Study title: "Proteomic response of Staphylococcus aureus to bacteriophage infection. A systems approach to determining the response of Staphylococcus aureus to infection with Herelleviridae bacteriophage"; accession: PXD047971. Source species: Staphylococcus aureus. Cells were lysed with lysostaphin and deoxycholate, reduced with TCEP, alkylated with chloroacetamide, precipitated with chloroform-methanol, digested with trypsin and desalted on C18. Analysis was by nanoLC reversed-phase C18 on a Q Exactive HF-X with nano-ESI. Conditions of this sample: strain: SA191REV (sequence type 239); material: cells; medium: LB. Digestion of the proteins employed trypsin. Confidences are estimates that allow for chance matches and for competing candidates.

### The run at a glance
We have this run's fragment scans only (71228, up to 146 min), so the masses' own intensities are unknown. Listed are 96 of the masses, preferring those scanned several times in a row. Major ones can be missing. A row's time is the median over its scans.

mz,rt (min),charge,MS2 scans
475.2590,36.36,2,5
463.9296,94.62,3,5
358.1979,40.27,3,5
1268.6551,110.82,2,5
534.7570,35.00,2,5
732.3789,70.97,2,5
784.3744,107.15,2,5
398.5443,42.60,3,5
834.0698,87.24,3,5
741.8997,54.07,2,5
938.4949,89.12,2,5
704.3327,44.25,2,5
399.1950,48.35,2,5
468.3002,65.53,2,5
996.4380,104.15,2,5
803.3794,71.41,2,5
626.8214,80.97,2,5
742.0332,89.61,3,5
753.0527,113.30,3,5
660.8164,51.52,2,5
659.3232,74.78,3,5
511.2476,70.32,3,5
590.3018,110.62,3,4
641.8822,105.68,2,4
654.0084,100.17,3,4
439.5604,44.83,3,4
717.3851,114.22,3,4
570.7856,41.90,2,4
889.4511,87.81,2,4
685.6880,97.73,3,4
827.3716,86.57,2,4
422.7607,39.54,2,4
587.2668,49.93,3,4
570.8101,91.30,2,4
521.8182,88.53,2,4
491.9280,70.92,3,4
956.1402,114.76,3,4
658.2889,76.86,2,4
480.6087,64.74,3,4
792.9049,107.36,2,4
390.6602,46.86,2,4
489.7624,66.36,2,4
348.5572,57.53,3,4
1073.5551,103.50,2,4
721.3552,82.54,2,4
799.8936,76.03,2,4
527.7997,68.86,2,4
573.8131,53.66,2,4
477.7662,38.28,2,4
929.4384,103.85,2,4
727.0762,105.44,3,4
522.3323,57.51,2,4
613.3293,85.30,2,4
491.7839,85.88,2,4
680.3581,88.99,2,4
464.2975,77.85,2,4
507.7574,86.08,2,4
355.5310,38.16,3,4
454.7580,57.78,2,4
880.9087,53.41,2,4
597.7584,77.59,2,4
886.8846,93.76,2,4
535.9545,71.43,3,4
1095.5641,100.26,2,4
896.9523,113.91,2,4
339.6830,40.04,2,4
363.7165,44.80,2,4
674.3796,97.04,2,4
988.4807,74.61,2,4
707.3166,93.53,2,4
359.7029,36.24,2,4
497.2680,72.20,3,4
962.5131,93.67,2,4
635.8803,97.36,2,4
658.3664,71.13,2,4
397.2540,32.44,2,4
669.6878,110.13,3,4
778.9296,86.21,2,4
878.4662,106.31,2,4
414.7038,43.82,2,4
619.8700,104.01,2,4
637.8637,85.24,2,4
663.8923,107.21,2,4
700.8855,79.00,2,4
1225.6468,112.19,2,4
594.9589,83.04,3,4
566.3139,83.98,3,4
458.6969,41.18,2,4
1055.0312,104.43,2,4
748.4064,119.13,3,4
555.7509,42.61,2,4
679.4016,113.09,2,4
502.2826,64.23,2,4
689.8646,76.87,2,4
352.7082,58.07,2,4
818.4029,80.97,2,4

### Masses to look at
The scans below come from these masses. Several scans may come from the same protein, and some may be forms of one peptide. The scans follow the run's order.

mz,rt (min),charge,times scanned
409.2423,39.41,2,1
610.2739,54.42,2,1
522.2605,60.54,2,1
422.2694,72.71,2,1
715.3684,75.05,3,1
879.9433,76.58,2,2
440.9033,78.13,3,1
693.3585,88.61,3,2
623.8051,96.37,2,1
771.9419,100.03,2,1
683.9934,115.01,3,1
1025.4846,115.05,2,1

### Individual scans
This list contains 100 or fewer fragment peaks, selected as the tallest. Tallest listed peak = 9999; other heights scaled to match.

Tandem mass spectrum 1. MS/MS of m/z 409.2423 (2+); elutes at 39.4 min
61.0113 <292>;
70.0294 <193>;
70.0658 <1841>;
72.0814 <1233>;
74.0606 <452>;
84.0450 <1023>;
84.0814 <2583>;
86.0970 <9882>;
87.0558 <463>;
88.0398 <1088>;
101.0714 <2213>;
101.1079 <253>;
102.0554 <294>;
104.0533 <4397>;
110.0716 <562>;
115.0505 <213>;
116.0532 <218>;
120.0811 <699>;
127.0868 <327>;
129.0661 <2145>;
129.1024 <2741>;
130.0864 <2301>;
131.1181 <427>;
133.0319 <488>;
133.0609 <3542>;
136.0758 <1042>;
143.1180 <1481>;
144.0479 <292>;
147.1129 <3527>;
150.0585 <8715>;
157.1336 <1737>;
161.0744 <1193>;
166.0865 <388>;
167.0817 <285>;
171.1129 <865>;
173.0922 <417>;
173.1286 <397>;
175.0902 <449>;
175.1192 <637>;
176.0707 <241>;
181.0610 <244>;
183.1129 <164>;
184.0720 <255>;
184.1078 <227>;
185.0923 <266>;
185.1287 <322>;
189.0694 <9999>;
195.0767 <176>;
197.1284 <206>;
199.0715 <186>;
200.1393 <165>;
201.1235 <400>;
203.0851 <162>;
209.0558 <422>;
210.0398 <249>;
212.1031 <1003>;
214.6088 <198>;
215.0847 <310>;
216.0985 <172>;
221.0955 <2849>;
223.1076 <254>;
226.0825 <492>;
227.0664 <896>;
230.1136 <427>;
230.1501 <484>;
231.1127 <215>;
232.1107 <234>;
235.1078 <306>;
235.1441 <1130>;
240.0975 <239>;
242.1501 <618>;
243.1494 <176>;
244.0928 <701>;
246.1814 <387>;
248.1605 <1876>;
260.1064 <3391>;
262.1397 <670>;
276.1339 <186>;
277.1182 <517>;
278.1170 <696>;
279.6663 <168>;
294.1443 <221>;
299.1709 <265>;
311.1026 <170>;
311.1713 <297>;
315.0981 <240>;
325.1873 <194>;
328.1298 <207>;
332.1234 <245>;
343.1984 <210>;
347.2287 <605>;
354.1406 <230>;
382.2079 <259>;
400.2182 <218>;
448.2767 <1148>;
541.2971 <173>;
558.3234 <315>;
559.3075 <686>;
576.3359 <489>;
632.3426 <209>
Assigned peaks:
147.1129 y1 +K
246.1814 y2 +V
576.3359 y5 +TTQ
129.0661 b2 +GA
242.1501 b3 +I
343.1984 b4 +T
129.1024 y1-18
130.0864 y1-17
558.3234 y5-18
559.3075 y5-17
279.6663 y5-18^2+
325.1873 b4-18
101.0714 a2
72.0814 imm(V)
74.0606 imm(T)
84.0450 imm(Q-17)
84.0814 imm(K-17)
86.0970 imm(L/I)
101.1079 imm(K)
Sequence: GAITTQVK
Reliability: fairly high, 95%
Other possibilities: none found

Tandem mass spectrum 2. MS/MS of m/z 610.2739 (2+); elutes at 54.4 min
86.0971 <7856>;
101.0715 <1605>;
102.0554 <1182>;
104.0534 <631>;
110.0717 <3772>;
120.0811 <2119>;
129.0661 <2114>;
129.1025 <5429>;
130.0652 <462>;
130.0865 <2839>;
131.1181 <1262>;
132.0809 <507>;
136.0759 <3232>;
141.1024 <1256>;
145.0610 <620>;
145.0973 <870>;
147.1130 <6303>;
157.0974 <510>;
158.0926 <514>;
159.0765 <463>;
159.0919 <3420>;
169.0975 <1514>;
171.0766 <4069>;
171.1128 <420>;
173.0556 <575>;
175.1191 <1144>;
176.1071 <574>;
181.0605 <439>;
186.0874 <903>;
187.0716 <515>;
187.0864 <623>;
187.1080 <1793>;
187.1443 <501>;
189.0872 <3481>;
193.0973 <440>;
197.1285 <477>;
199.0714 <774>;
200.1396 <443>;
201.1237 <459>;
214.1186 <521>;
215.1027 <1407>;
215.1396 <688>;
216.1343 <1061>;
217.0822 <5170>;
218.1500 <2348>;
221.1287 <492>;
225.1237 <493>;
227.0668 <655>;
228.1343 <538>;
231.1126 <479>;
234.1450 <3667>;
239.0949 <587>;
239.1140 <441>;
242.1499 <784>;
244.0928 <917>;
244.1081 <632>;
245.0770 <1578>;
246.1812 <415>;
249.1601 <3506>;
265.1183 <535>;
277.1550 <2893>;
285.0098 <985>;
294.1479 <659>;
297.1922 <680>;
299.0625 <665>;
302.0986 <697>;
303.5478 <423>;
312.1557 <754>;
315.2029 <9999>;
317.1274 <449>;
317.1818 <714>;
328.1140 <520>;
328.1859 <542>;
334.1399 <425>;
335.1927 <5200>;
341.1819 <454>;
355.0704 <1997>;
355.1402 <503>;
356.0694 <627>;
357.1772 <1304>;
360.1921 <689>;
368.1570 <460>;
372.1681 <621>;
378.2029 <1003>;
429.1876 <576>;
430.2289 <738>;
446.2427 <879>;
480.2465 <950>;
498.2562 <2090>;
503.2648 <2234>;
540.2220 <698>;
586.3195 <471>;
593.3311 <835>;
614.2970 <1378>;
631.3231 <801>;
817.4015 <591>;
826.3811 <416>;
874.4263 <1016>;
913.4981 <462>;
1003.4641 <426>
Assigned peaks:
147.1130 y1 +K
218.1500 y2 +A
315.2029 y3 +P
446.2427 y4 +M
503.2648 y5 +G
631.3231 y6 +Q
817.4015 y7 +W
874.4263 y8 +G
1003.4641 y9 +E
217.0822 b2 +TD
129.1025 y1-18
130.0865 y1-17
200.1396 y2-18
201.1237 y2-17
297.1922 y3-18
614.2970 y6-17
199.0714 b2-18
328.1140 b3-18
189.0872 a2
302.0986 int DEG
317.1274 int QGM
372.1681 int GWQ
429.1876 int GWQG
101.0715 imm(Q)
102.0554 imm(E)
104.0534 imm(M)
159.0919 imm(W)
Sequence: TDEGWQGMPAK
Reliability: high, 99%
Other possibilities: none found

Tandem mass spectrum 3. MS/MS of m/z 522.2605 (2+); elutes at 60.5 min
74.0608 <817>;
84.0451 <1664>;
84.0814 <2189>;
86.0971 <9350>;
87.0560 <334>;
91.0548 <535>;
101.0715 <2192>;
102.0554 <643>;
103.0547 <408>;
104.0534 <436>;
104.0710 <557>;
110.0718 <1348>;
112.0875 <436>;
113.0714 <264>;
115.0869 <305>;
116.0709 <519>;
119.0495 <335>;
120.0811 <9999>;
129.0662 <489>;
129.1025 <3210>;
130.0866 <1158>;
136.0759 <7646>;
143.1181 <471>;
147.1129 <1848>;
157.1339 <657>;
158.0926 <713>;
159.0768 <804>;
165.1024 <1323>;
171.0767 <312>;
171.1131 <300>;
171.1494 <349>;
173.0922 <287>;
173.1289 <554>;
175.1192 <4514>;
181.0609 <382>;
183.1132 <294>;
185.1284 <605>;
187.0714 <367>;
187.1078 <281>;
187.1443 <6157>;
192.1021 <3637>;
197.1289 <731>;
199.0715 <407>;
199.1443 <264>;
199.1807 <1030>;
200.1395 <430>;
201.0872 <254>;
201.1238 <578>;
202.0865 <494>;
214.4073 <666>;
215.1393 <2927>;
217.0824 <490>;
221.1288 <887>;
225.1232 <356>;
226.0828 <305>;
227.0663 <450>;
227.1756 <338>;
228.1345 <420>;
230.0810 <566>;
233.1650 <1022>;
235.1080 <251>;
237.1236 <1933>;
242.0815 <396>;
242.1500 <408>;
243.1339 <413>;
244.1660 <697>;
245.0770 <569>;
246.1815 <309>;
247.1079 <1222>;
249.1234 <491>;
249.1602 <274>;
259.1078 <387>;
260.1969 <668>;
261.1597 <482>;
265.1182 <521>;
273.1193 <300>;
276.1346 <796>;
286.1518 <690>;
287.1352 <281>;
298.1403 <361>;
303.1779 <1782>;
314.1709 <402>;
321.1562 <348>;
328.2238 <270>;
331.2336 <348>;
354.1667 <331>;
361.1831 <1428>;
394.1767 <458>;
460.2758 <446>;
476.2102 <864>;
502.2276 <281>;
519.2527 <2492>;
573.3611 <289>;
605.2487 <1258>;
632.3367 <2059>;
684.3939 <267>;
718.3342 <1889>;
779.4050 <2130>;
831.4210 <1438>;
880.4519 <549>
Assigned peaks:
175.1192 y1 +R
303.1779 y2 +Q
519.2527 y4 +SE
632.3367 y5 +L
779.4050 y6 +F
880.4519 y7 +T
265.1182 b2 +YT
158.0926 y1-17
286.1518 y2-17
502.2276 y4-17
247.1079 b2-18
394.1767 b3-18
237.1236 a2
173.1289 int LS-28
183.1132 int LS-18
199.0715 int SE-18
201.1238 int LS
217.0824 int SE
221.1288 int TF-28
233.1650 int FL-28
249.1234 int TF
261.1597 int FL
74.0608 imm(T)
84.0451 imm(E-18)
86.0971 imm(L/I)
101.0715 imm(Q)
102.0554 imm(E)
112.0875 imm(R-17)
120.0811 imm(F)
136.0759 imm(Y)
Sequence: YTFLSEQR
Reliability: high, 99%
Other possibilities: none found

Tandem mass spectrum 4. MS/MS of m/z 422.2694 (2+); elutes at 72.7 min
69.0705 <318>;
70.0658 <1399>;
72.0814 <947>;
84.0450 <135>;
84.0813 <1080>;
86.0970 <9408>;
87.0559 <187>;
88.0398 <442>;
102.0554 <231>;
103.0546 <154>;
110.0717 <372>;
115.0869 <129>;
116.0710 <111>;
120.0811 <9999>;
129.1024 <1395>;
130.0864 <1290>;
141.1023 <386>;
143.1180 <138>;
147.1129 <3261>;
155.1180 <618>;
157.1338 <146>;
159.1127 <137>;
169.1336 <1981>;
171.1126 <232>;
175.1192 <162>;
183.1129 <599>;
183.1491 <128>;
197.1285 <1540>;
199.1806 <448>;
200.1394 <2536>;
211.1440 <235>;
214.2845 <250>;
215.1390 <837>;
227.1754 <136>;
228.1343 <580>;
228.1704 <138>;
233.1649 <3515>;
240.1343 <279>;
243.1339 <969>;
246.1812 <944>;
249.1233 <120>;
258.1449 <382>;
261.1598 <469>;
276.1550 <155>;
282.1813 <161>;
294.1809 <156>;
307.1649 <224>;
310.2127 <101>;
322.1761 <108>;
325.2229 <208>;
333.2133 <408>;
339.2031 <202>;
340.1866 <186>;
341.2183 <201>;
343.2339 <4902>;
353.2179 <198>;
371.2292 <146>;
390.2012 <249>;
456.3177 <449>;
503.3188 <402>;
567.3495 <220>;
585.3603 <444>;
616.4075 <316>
Assigned peaks:
147.1129 y1 +K
246.1812 y2 +V
333.2133 y3 +S
503.3188 y5 +GL
616.4075 y6 +L
228.1343 b2 +NI
341.2183 b3 +L
129.1024 y1-18
130.0864 y1-17
228.1704 y2-18
215.1390 y4-17^2+
87.0559 a1
200.1394 a2
240.1343 int GLS-18
258.1449 int GLS
371.2292 int LGLS
72.0814 imm(V)
84.0813 imm(K-17)
86.0970 imm(L/I)
Sequence: NILGLSVK
Reliability: high, 99%
Other possibilities: none found

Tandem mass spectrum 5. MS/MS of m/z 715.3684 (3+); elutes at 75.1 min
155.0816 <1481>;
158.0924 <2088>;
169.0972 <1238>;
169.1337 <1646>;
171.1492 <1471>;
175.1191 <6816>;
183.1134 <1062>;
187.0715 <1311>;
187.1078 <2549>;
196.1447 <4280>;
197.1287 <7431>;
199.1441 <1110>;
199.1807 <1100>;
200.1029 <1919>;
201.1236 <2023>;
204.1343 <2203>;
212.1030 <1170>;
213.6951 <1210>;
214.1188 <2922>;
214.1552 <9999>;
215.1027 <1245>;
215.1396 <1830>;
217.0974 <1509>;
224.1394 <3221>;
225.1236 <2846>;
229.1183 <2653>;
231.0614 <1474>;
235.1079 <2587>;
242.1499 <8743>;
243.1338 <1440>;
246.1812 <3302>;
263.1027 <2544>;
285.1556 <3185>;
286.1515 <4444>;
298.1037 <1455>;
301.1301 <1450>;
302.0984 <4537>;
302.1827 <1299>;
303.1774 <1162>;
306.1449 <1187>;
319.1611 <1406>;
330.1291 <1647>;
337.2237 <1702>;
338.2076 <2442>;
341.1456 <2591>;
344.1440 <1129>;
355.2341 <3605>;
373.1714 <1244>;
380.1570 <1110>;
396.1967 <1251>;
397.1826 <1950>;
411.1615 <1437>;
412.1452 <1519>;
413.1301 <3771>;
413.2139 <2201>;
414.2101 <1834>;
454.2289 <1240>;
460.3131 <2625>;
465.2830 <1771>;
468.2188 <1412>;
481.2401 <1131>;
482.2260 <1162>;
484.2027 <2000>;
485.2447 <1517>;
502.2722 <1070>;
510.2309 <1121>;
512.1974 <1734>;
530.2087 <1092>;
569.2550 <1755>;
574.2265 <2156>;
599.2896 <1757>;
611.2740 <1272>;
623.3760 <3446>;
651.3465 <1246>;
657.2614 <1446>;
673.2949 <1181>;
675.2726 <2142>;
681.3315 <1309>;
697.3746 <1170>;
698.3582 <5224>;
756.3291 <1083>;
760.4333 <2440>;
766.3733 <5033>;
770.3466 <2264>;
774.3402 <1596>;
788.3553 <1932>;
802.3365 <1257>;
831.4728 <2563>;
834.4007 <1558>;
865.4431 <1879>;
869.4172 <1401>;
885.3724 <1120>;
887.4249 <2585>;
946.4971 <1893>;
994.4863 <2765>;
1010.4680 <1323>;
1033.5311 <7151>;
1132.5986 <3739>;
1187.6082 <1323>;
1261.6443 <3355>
Assigned peaks:
246.1812 y2 +VK
460.3131 y4 +TI
623.3760 y5 +Y
760.4333 y6 +H
831.4728 y7 +A
946.4971 y8 +D
1033.5311 y9 +S
1132.5986 y10 +V
1261.6443 y11 +E
242.1499 b2 +QL
355.2341 b3 +L
224.1394 b2-18
225.1236 b2-17
337.2237 b3-18
338.2076 b3-17
465.2830 b4-18
651.3465 b6-18
766.3733 b7-18
865.4431 b8-18
994.4863 b9-18
214.1552 a2
302.0984 int ADD
330.1291 int DDV
344.1440 int DVE
373.1714 int VSDA
411.1615 int SDAH
Sequence: QLLQADDVEVSDAHYTIVK
Reliability: high, 99%
Other possibilities: none found

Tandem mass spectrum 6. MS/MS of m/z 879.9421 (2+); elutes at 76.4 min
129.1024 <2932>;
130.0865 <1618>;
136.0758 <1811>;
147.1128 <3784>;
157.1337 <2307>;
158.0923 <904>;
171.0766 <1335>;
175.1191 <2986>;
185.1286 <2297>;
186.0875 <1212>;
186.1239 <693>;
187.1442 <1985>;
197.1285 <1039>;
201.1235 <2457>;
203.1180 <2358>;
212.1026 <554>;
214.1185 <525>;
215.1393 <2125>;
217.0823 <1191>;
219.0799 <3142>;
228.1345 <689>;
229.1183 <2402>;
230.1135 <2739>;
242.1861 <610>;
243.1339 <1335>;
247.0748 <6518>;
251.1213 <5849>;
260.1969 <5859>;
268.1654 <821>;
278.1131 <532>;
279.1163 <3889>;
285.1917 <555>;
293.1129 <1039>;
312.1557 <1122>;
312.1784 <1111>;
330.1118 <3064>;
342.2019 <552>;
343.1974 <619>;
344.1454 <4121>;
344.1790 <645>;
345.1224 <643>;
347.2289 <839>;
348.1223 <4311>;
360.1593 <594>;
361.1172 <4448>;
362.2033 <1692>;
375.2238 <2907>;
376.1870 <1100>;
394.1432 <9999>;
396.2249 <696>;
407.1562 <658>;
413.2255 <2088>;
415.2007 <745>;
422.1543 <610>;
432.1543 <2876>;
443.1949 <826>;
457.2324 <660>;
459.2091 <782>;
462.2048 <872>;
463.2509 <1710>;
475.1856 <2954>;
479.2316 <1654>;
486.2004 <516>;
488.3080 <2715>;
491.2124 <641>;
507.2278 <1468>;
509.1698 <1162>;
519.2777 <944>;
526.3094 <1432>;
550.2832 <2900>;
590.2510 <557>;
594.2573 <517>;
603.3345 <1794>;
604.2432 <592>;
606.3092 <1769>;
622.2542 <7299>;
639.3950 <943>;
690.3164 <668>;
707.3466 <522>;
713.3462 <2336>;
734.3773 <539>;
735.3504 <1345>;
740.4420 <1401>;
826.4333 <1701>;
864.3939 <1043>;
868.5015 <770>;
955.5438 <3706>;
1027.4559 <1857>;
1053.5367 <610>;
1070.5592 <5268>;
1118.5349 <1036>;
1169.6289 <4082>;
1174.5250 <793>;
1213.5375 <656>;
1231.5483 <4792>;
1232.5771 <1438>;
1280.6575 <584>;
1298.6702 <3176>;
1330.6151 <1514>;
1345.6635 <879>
Assigned peaks:
175.1191 y1 +R
312.1784 y2 +H
413.2255 y3 +T
526.3094 y4 +L
639.3950 y5 +L
740.4420 y6 +T
868.5015 y7 +Q
1070.5592 y9 +DS
1169.6289 y10 +V
1298.6702 y11 +E
247.0748 b2 +MD
348.1223 b3 +T
590.2510 b5 +LE
158.0923 y1-17
1053.5367 y9-17
1280.6575 y11-18
330.1118 b3-18
443.1949 b4-18
219.0799 a2
342.2019 int LEV
343.1974 int QTL
344.1454 int EVD
344.1790 int TLE
457.2324 int LEVD
459.2091 int DTLE
Sequence: MDTLEVDSQTLLTHR
Reliability: high, 99%
Other possibilities: none found
Likely also present: ALTQLNYELYSTGGTK (2+, m/z 879.94): y1 147.1128, b2 185.1286, y4 362.2033, y5 463.2509, y6 550.2832, y7 713.3462, y8 826.4333, y10 1118.5349, y11 1232.5771, y12 1345.6635

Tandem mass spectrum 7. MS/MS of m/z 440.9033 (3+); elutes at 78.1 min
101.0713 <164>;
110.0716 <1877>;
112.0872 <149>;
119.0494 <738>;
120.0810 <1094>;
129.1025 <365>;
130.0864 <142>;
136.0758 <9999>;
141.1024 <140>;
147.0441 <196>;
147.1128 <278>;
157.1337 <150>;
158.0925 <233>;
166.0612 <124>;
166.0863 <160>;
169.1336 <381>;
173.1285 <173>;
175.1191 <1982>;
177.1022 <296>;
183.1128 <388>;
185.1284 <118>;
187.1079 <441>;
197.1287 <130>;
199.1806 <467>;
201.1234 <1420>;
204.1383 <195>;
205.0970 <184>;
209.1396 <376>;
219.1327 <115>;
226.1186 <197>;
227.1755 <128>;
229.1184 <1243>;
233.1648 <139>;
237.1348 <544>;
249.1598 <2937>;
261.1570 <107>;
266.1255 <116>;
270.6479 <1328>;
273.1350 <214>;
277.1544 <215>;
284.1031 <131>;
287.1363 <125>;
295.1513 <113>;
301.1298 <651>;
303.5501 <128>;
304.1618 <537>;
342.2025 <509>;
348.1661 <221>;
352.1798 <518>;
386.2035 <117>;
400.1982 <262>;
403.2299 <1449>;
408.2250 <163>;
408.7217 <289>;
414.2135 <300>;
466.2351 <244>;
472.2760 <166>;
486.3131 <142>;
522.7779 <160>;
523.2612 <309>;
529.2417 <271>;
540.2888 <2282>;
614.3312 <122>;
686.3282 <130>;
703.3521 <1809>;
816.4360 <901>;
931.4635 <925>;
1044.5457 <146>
Assigned peaks: none made
Sequence: unassigned

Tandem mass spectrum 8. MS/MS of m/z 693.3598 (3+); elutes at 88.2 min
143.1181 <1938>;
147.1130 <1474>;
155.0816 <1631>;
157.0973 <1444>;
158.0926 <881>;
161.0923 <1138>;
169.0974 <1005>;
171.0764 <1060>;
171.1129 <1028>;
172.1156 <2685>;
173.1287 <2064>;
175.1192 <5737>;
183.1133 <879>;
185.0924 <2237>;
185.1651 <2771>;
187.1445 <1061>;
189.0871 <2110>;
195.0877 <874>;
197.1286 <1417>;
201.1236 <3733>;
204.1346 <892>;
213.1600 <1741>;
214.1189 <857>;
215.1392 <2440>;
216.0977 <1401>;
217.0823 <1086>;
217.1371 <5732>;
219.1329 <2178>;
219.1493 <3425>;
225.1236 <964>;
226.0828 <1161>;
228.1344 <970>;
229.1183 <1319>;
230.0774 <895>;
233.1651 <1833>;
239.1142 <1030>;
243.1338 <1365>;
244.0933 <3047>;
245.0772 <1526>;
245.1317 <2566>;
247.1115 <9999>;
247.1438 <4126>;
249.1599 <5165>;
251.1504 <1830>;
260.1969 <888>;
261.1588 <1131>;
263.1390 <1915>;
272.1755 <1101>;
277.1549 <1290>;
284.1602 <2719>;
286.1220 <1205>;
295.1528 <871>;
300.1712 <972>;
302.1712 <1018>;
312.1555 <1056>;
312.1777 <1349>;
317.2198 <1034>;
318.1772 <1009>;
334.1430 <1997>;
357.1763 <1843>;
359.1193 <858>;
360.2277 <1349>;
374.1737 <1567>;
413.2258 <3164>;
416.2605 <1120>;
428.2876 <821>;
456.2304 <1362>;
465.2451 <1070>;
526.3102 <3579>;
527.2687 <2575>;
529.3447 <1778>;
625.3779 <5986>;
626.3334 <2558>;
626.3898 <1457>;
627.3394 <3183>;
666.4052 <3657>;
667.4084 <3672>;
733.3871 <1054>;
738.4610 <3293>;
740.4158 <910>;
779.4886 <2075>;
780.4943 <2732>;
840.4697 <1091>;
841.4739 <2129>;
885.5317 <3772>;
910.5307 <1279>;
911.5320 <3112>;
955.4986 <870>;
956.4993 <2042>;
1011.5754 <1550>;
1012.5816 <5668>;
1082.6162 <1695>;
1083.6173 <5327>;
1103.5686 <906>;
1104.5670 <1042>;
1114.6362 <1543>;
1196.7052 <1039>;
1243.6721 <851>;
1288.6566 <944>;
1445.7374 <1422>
Assigned peaks:
175.1192 y1 +R
312.1777 y2 +H
413.2258 y3 +T
526.3102 y4 +I
625.3779 y5 +V
738.4610 y6 +I
885.5317 y7 +F
1114.6362 y9 +TQ
1243.6721 y10 +E
1445.7374 y12 +SD
277.1549 b2 +YL
158.0926 y1-17
295.1528 y2-17
374.1737 b3-17
249.1599 a2
357.1763 int LNE
360.2277 int FIV
Sequence: YLNELSDETQFIVITHR
Reliability: high, 99%
Other possibilities: none found
Likely also present: TSIATMIHLIQR (2+, m/z 692.39): b2 189.0871, b3 302.1712, y3 416.2605, y4 529.3447, y5 666.4052, y6 779.4886, y7 910.5307, y8 1011.5754, y9 1082.6162

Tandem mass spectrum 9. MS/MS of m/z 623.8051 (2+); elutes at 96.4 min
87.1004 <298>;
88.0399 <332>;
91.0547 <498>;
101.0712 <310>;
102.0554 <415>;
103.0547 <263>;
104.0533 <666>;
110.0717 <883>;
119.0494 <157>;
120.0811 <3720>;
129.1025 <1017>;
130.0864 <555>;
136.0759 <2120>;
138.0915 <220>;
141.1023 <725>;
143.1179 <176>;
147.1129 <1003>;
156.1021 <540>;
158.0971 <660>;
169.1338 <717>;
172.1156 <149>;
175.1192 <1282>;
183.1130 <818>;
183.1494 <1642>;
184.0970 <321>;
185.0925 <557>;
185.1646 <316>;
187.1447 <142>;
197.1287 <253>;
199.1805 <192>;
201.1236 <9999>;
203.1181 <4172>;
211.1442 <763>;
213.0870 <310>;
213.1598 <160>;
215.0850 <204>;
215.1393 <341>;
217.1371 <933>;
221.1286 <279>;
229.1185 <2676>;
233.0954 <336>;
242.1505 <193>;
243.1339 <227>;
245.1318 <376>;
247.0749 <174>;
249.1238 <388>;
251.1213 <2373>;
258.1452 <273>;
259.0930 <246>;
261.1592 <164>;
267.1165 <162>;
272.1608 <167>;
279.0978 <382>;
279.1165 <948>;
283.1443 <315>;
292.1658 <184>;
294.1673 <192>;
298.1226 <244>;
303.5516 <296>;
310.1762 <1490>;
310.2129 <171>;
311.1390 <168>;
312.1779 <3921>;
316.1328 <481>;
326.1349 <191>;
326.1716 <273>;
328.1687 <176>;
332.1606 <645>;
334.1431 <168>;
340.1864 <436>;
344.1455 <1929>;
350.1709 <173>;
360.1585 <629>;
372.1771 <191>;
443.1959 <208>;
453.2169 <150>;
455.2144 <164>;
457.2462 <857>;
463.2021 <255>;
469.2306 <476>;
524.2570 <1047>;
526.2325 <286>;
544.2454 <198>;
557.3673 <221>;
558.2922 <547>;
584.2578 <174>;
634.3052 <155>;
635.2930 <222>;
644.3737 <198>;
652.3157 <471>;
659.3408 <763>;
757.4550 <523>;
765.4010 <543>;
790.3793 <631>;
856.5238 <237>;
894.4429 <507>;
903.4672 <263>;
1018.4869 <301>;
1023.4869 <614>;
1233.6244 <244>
Assigned peaks:
147.1129 y1 +K
310.1762 y2 +Y
457.2462 y3 +F
558.2922 y4 +T
659.3408 y5 +T
903.4672 y7 +LM
1018.4869 y8 +D
229.1185 b2 +DL
344.1455 b3 +D
129.1025 y1-18
130.0864 y1-17
292.1658 y2-18
326.1349 b3-18
88.0399 a1
201.1236 a2
215.0850 int MT-18
217.1371 int LM-28
221.1286 int TF-28
233.0954 int MT
245.1318 int LM
249.1238 int TF
283.1443 int FY-28
311.1390 int FY
316.1328 int MTT-18
332.1606 int TTF-18
334.1431 int MTT
350.1709 int TTF
360.1585 int DLM
104.0533 imm(M)
120.0811 imm(F)
136.0759 imm(Y)
Sequence: DLDLMTTFYK
Reliability: high, 99%
Other possibilities: none found

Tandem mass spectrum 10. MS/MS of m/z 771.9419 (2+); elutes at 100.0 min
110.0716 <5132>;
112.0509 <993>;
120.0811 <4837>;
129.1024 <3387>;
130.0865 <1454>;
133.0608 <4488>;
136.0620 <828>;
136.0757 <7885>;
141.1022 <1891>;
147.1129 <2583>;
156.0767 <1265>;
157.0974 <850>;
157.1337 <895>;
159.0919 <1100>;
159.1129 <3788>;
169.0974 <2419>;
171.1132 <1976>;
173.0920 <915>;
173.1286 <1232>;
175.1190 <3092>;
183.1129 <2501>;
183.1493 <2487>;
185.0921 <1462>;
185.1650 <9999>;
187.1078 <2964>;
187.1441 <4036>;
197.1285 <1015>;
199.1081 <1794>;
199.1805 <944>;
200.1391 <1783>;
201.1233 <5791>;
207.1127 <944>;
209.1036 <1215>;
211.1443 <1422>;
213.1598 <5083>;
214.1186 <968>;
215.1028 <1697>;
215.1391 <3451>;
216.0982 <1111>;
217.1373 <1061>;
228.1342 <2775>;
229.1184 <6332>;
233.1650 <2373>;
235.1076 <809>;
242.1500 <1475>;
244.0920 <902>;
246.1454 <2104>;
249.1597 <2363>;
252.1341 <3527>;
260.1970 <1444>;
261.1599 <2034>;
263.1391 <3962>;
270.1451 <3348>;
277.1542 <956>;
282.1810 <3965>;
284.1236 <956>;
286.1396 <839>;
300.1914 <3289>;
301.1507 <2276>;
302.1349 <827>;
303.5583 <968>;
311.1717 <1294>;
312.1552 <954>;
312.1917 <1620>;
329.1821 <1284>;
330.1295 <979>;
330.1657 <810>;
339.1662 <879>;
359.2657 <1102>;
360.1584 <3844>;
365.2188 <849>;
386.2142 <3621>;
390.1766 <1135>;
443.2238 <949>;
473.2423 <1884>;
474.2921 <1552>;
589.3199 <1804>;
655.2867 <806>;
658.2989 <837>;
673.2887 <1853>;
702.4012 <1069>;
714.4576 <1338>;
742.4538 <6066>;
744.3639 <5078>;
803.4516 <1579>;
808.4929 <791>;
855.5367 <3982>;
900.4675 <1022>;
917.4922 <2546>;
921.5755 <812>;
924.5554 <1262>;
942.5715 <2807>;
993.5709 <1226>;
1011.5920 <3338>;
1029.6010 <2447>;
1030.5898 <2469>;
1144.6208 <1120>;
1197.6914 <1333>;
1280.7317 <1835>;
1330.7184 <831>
Assigned peaks:
147.1129 y1 +K
260.1970 y2 +L
359.2657 y3 +V
474.2921 y4 +D
589.3199 y5 +D
702.4012 y6 +I
803.4516 y7 +T
917.4922 y8 +N
1144.6208 y10 +NL
1330.7184 y12 +SV
213.1598 b2 +LV
300.1914 b3 +S
129.1024 y1-18
130.0865 y1-17
900.4675 y8-17
282.1810 b3-18
185.1650 a2
Sequence: LVSVNLNTIDDVLK
Reliability: high, 99%
Other possibilities: none found

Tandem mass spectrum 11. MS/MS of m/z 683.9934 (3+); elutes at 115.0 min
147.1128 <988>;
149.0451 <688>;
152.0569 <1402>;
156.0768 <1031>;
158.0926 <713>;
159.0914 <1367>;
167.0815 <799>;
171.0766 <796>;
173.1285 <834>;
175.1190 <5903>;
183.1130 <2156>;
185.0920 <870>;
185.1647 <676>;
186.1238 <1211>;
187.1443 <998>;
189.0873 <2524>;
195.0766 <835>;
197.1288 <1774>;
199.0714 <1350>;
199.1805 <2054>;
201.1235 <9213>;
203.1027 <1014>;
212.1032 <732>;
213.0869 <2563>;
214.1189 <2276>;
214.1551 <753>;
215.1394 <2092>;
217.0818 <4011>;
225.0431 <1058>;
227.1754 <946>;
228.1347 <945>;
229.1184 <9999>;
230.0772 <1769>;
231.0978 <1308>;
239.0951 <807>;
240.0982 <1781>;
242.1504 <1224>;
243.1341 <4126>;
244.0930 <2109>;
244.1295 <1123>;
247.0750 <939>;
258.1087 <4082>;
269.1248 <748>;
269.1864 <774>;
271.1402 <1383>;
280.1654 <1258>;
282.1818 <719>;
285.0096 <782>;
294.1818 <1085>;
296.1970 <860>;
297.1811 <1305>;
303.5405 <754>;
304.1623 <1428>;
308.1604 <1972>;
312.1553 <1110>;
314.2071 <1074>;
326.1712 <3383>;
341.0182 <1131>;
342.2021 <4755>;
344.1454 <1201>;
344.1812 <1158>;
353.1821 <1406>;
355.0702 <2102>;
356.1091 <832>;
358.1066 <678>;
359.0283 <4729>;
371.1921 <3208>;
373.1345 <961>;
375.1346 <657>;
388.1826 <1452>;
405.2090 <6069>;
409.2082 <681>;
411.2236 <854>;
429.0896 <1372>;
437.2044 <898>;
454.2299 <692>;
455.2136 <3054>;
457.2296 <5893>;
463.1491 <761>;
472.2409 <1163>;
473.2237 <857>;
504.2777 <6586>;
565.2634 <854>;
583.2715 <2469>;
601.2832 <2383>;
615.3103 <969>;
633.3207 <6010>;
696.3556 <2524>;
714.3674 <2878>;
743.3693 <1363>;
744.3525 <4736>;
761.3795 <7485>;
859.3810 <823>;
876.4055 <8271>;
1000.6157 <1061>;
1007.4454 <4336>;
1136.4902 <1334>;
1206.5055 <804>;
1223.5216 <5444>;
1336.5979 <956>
Assigned peaks:
175.1190 y1 +R
304.1623 y2 +E
405.2090 y3 +T
504.2777 y4 +V
633.3207 y5 +E
761.3795 y6 +Q
876.4055 y7 +D
1007.4454 y8 +M
1136.4902 y9 +E
1223.5216 y10 +S
1336.5979 y11 +I
231.0978 b2 +ET
344.1812 b3 +L
473.2237 b4 +E
601.2832 b5 +Q
714.3674 b6 +I
158.0926 y1-17
388.1826 y3-17
244.1295 y4-17^2+
615.3103 y5-18
308.1604 y5-18^2+
743.3693 y6-18
744.3525 y6-17
859.3810 y7-17
1206.5055 y10-17
213.0869 b2-18
326.1712 b3-18
455.2136 b4-18
583.2715 b5-18
696.3556 b6-18
203.1027 a2
173.1285 int IS-28
183.1130 int IS-18
187.1443 int TL-28
189.0873 int SE-28
197.1288 int TL-18
199.0714 int SE-18
199.1805 int II-28
201.1235 int IS
214.1551 int QI-28
215.1394 int TL
217.0818 int SE
227.1754 int II
229.1184 int EV
240.0982 int EQ-18
242.1504 int QI
243.1341 int LE
244.0930 int DQ
247.0750 int MD
258.1087 int EQ
296.1970 int IIS-18
314.2071 int IIS
353.1821 int LEQ-18
371.1921 int LEQ
373.1345 int DQE
375.1346 int MDQ
463.1491 int SEMD
472.2409 int TLEQ
Sequence: ETLEQIISEMDQEVTER
Reliability: high, 99%
Other possibilities: none found

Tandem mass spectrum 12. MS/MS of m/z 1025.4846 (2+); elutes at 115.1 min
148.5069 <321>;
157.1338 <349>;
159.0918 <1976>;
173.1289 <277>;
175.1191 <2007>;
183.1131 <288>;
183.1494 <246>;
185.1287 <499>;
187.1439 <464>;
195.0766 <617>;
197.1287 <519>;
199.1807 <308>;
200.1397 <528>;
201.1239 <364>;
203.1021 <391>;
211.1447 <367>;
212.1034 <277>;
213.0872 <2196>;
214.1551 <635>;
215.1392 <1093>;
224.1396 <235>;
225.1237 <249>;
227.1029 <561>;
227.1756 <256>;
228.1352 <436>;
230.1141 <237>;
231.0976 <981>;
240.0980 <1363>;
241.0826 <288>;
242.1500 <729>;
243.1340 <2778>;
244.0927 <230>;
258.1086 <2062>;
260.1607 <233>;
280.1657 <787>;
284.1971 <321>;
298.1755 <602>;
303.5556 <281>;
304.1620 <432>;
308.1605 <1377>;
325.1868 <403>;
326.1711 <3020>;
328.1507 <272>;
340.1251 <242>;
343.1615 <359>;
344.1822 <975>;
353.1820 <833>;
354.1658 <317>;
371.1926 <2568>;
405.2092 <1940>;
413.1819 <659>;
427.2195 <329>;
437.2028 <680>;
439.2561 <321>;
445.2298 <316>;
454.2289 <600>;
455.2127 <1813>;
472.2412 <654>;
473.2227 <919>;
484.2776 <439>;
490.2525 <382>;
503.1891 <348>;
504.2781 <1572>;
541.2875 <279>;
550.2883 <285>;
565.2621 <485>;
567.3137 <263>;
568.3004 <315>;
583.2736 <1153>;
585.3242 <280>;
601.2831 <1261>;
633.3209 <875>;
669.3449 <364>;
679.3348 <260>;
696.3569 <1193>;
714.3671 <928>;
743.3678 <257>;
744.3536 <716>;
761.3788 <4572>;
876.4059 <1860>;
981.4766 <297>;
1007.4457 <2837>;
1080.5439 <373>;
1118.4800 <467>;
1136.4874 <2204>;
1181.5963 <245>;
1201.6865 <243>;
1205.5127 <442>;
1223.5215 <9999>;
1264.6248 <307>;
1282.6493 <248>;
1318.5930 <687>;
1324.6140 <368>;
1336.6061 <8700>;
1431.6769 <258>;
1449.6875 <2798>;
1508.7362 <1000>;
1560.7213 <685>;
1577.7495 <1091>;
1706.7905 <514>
Same neutral mass as scan 11, at another charge and at about the same time. The peaks in common include that scan's y4, y5, y6, y7, y8, y9, y10 and y11.
Assigned peaks:
175.1191 y1 +R
304.1620 y2 +E
405.2092 y3 +T
504.2781 y4 +V
633.3209 y5 +E
761.3788 y6 +Q
876.4059 y7 +D
1007.4457 y8 +M
1136.4874 y9 +E
1223.5215 y10 +S
1336.6061 y11 +I
1449.6875 y12 +I
1577.7495 y13 +Q
1706.7905 y14 +E
231.0976 b2 +ET
344.1822 b3 +L
473.2227 b4 +E
601.2831 b5 +Q
714.3671 b6 +I
743.3678 y6-18
744.3536 y6-17
1118.4800 y9-18
1205.5127 y10-18
1318.5930 y11-18
1431.6769 y12-18
1560.7213 y13-17
213.0872 b2-18
326.1711 b3-18
455.2127 b4-18
583.2736 b5-18
696.3569 b6-18
203.1021 a2
445.2298 a4
173.1289 int IS-28
183.1131 int IS-18
187.1439 int TL-28
197.1287 int TL-18
199.1807 int II-28
201.1239 int IS
214.1551 int QI-28
215.1392 int TL
225.1237 int LE-18
227.1756 int II
230.1141 int EQ-28
240.0980 int EQ-18
242.1500 int QI
243.1340 int LE
244.0927 int DQ
258.1086 int EQ
353.1820 int LEQ-18
371.1926 int LEQ
472.2412 int TLEQ
484.2776 int LEQI
Sequence: ETLEQIISEMDQEVTER
Reliability: high, 99%
Other possibilities: none found

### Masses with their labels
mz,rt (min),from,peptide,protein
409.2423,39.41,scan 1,GAITTQVK,a variant or close relative of Molybdenum cofactor biosynthesis protein B (A0AB74E2P0)
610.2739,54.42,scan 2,TDEGWQGMPAK,VOC family protein (A0A641A7Y0)
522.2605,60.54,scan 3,YTFLSEQR,smc
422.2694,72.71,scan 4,NILGLSVK,VOC family protein (A0A641A7Y0)
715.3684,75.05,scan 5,QLLQADDVEVSDAHYTIVK,Molybdenum cofactor biosynthesis protein B (A0AB74E2P0)
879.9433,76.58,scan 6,MDTLEVDSQTLLTHR,VOC family protein (A0A641A7Y0)
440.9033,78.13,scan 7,unknown,-
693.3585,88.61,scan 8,YLNELSDETQFIVITHR,smc
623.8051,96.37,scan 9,DLDLMTTFYK,VOC family protein (A0A641A7Y0)
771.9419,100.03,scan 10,LVSVNLNTIDDVLK,smc
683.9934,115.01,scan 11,ETLEQIISEMDQEVTER,smc
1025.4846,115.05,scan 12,ETLEQIISEMDQEVTER,smc

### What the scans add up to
- Scans 1 and 5: 2 peptides of Molybdenum cofactor biosynthesis protein B (EIG94_07155, A0AB74E2P0) or of its close relatives.
- Scans 2, 4, 6 and 9: 4 peptides of VOC family protein (D7S40_04475, A0A641A7Y0). These scans cover residues 20-37 and 141-166 of its 268 residues.
- Scans 3, 8, 10, 11 and 12: 4 peptides of Chromosome partition protein Smc (smc, A0A6G4IZ14). These scans cover residues 1001-1008, 1016-1032, 1133-1149 and 1172-1185 of its 1188 residues.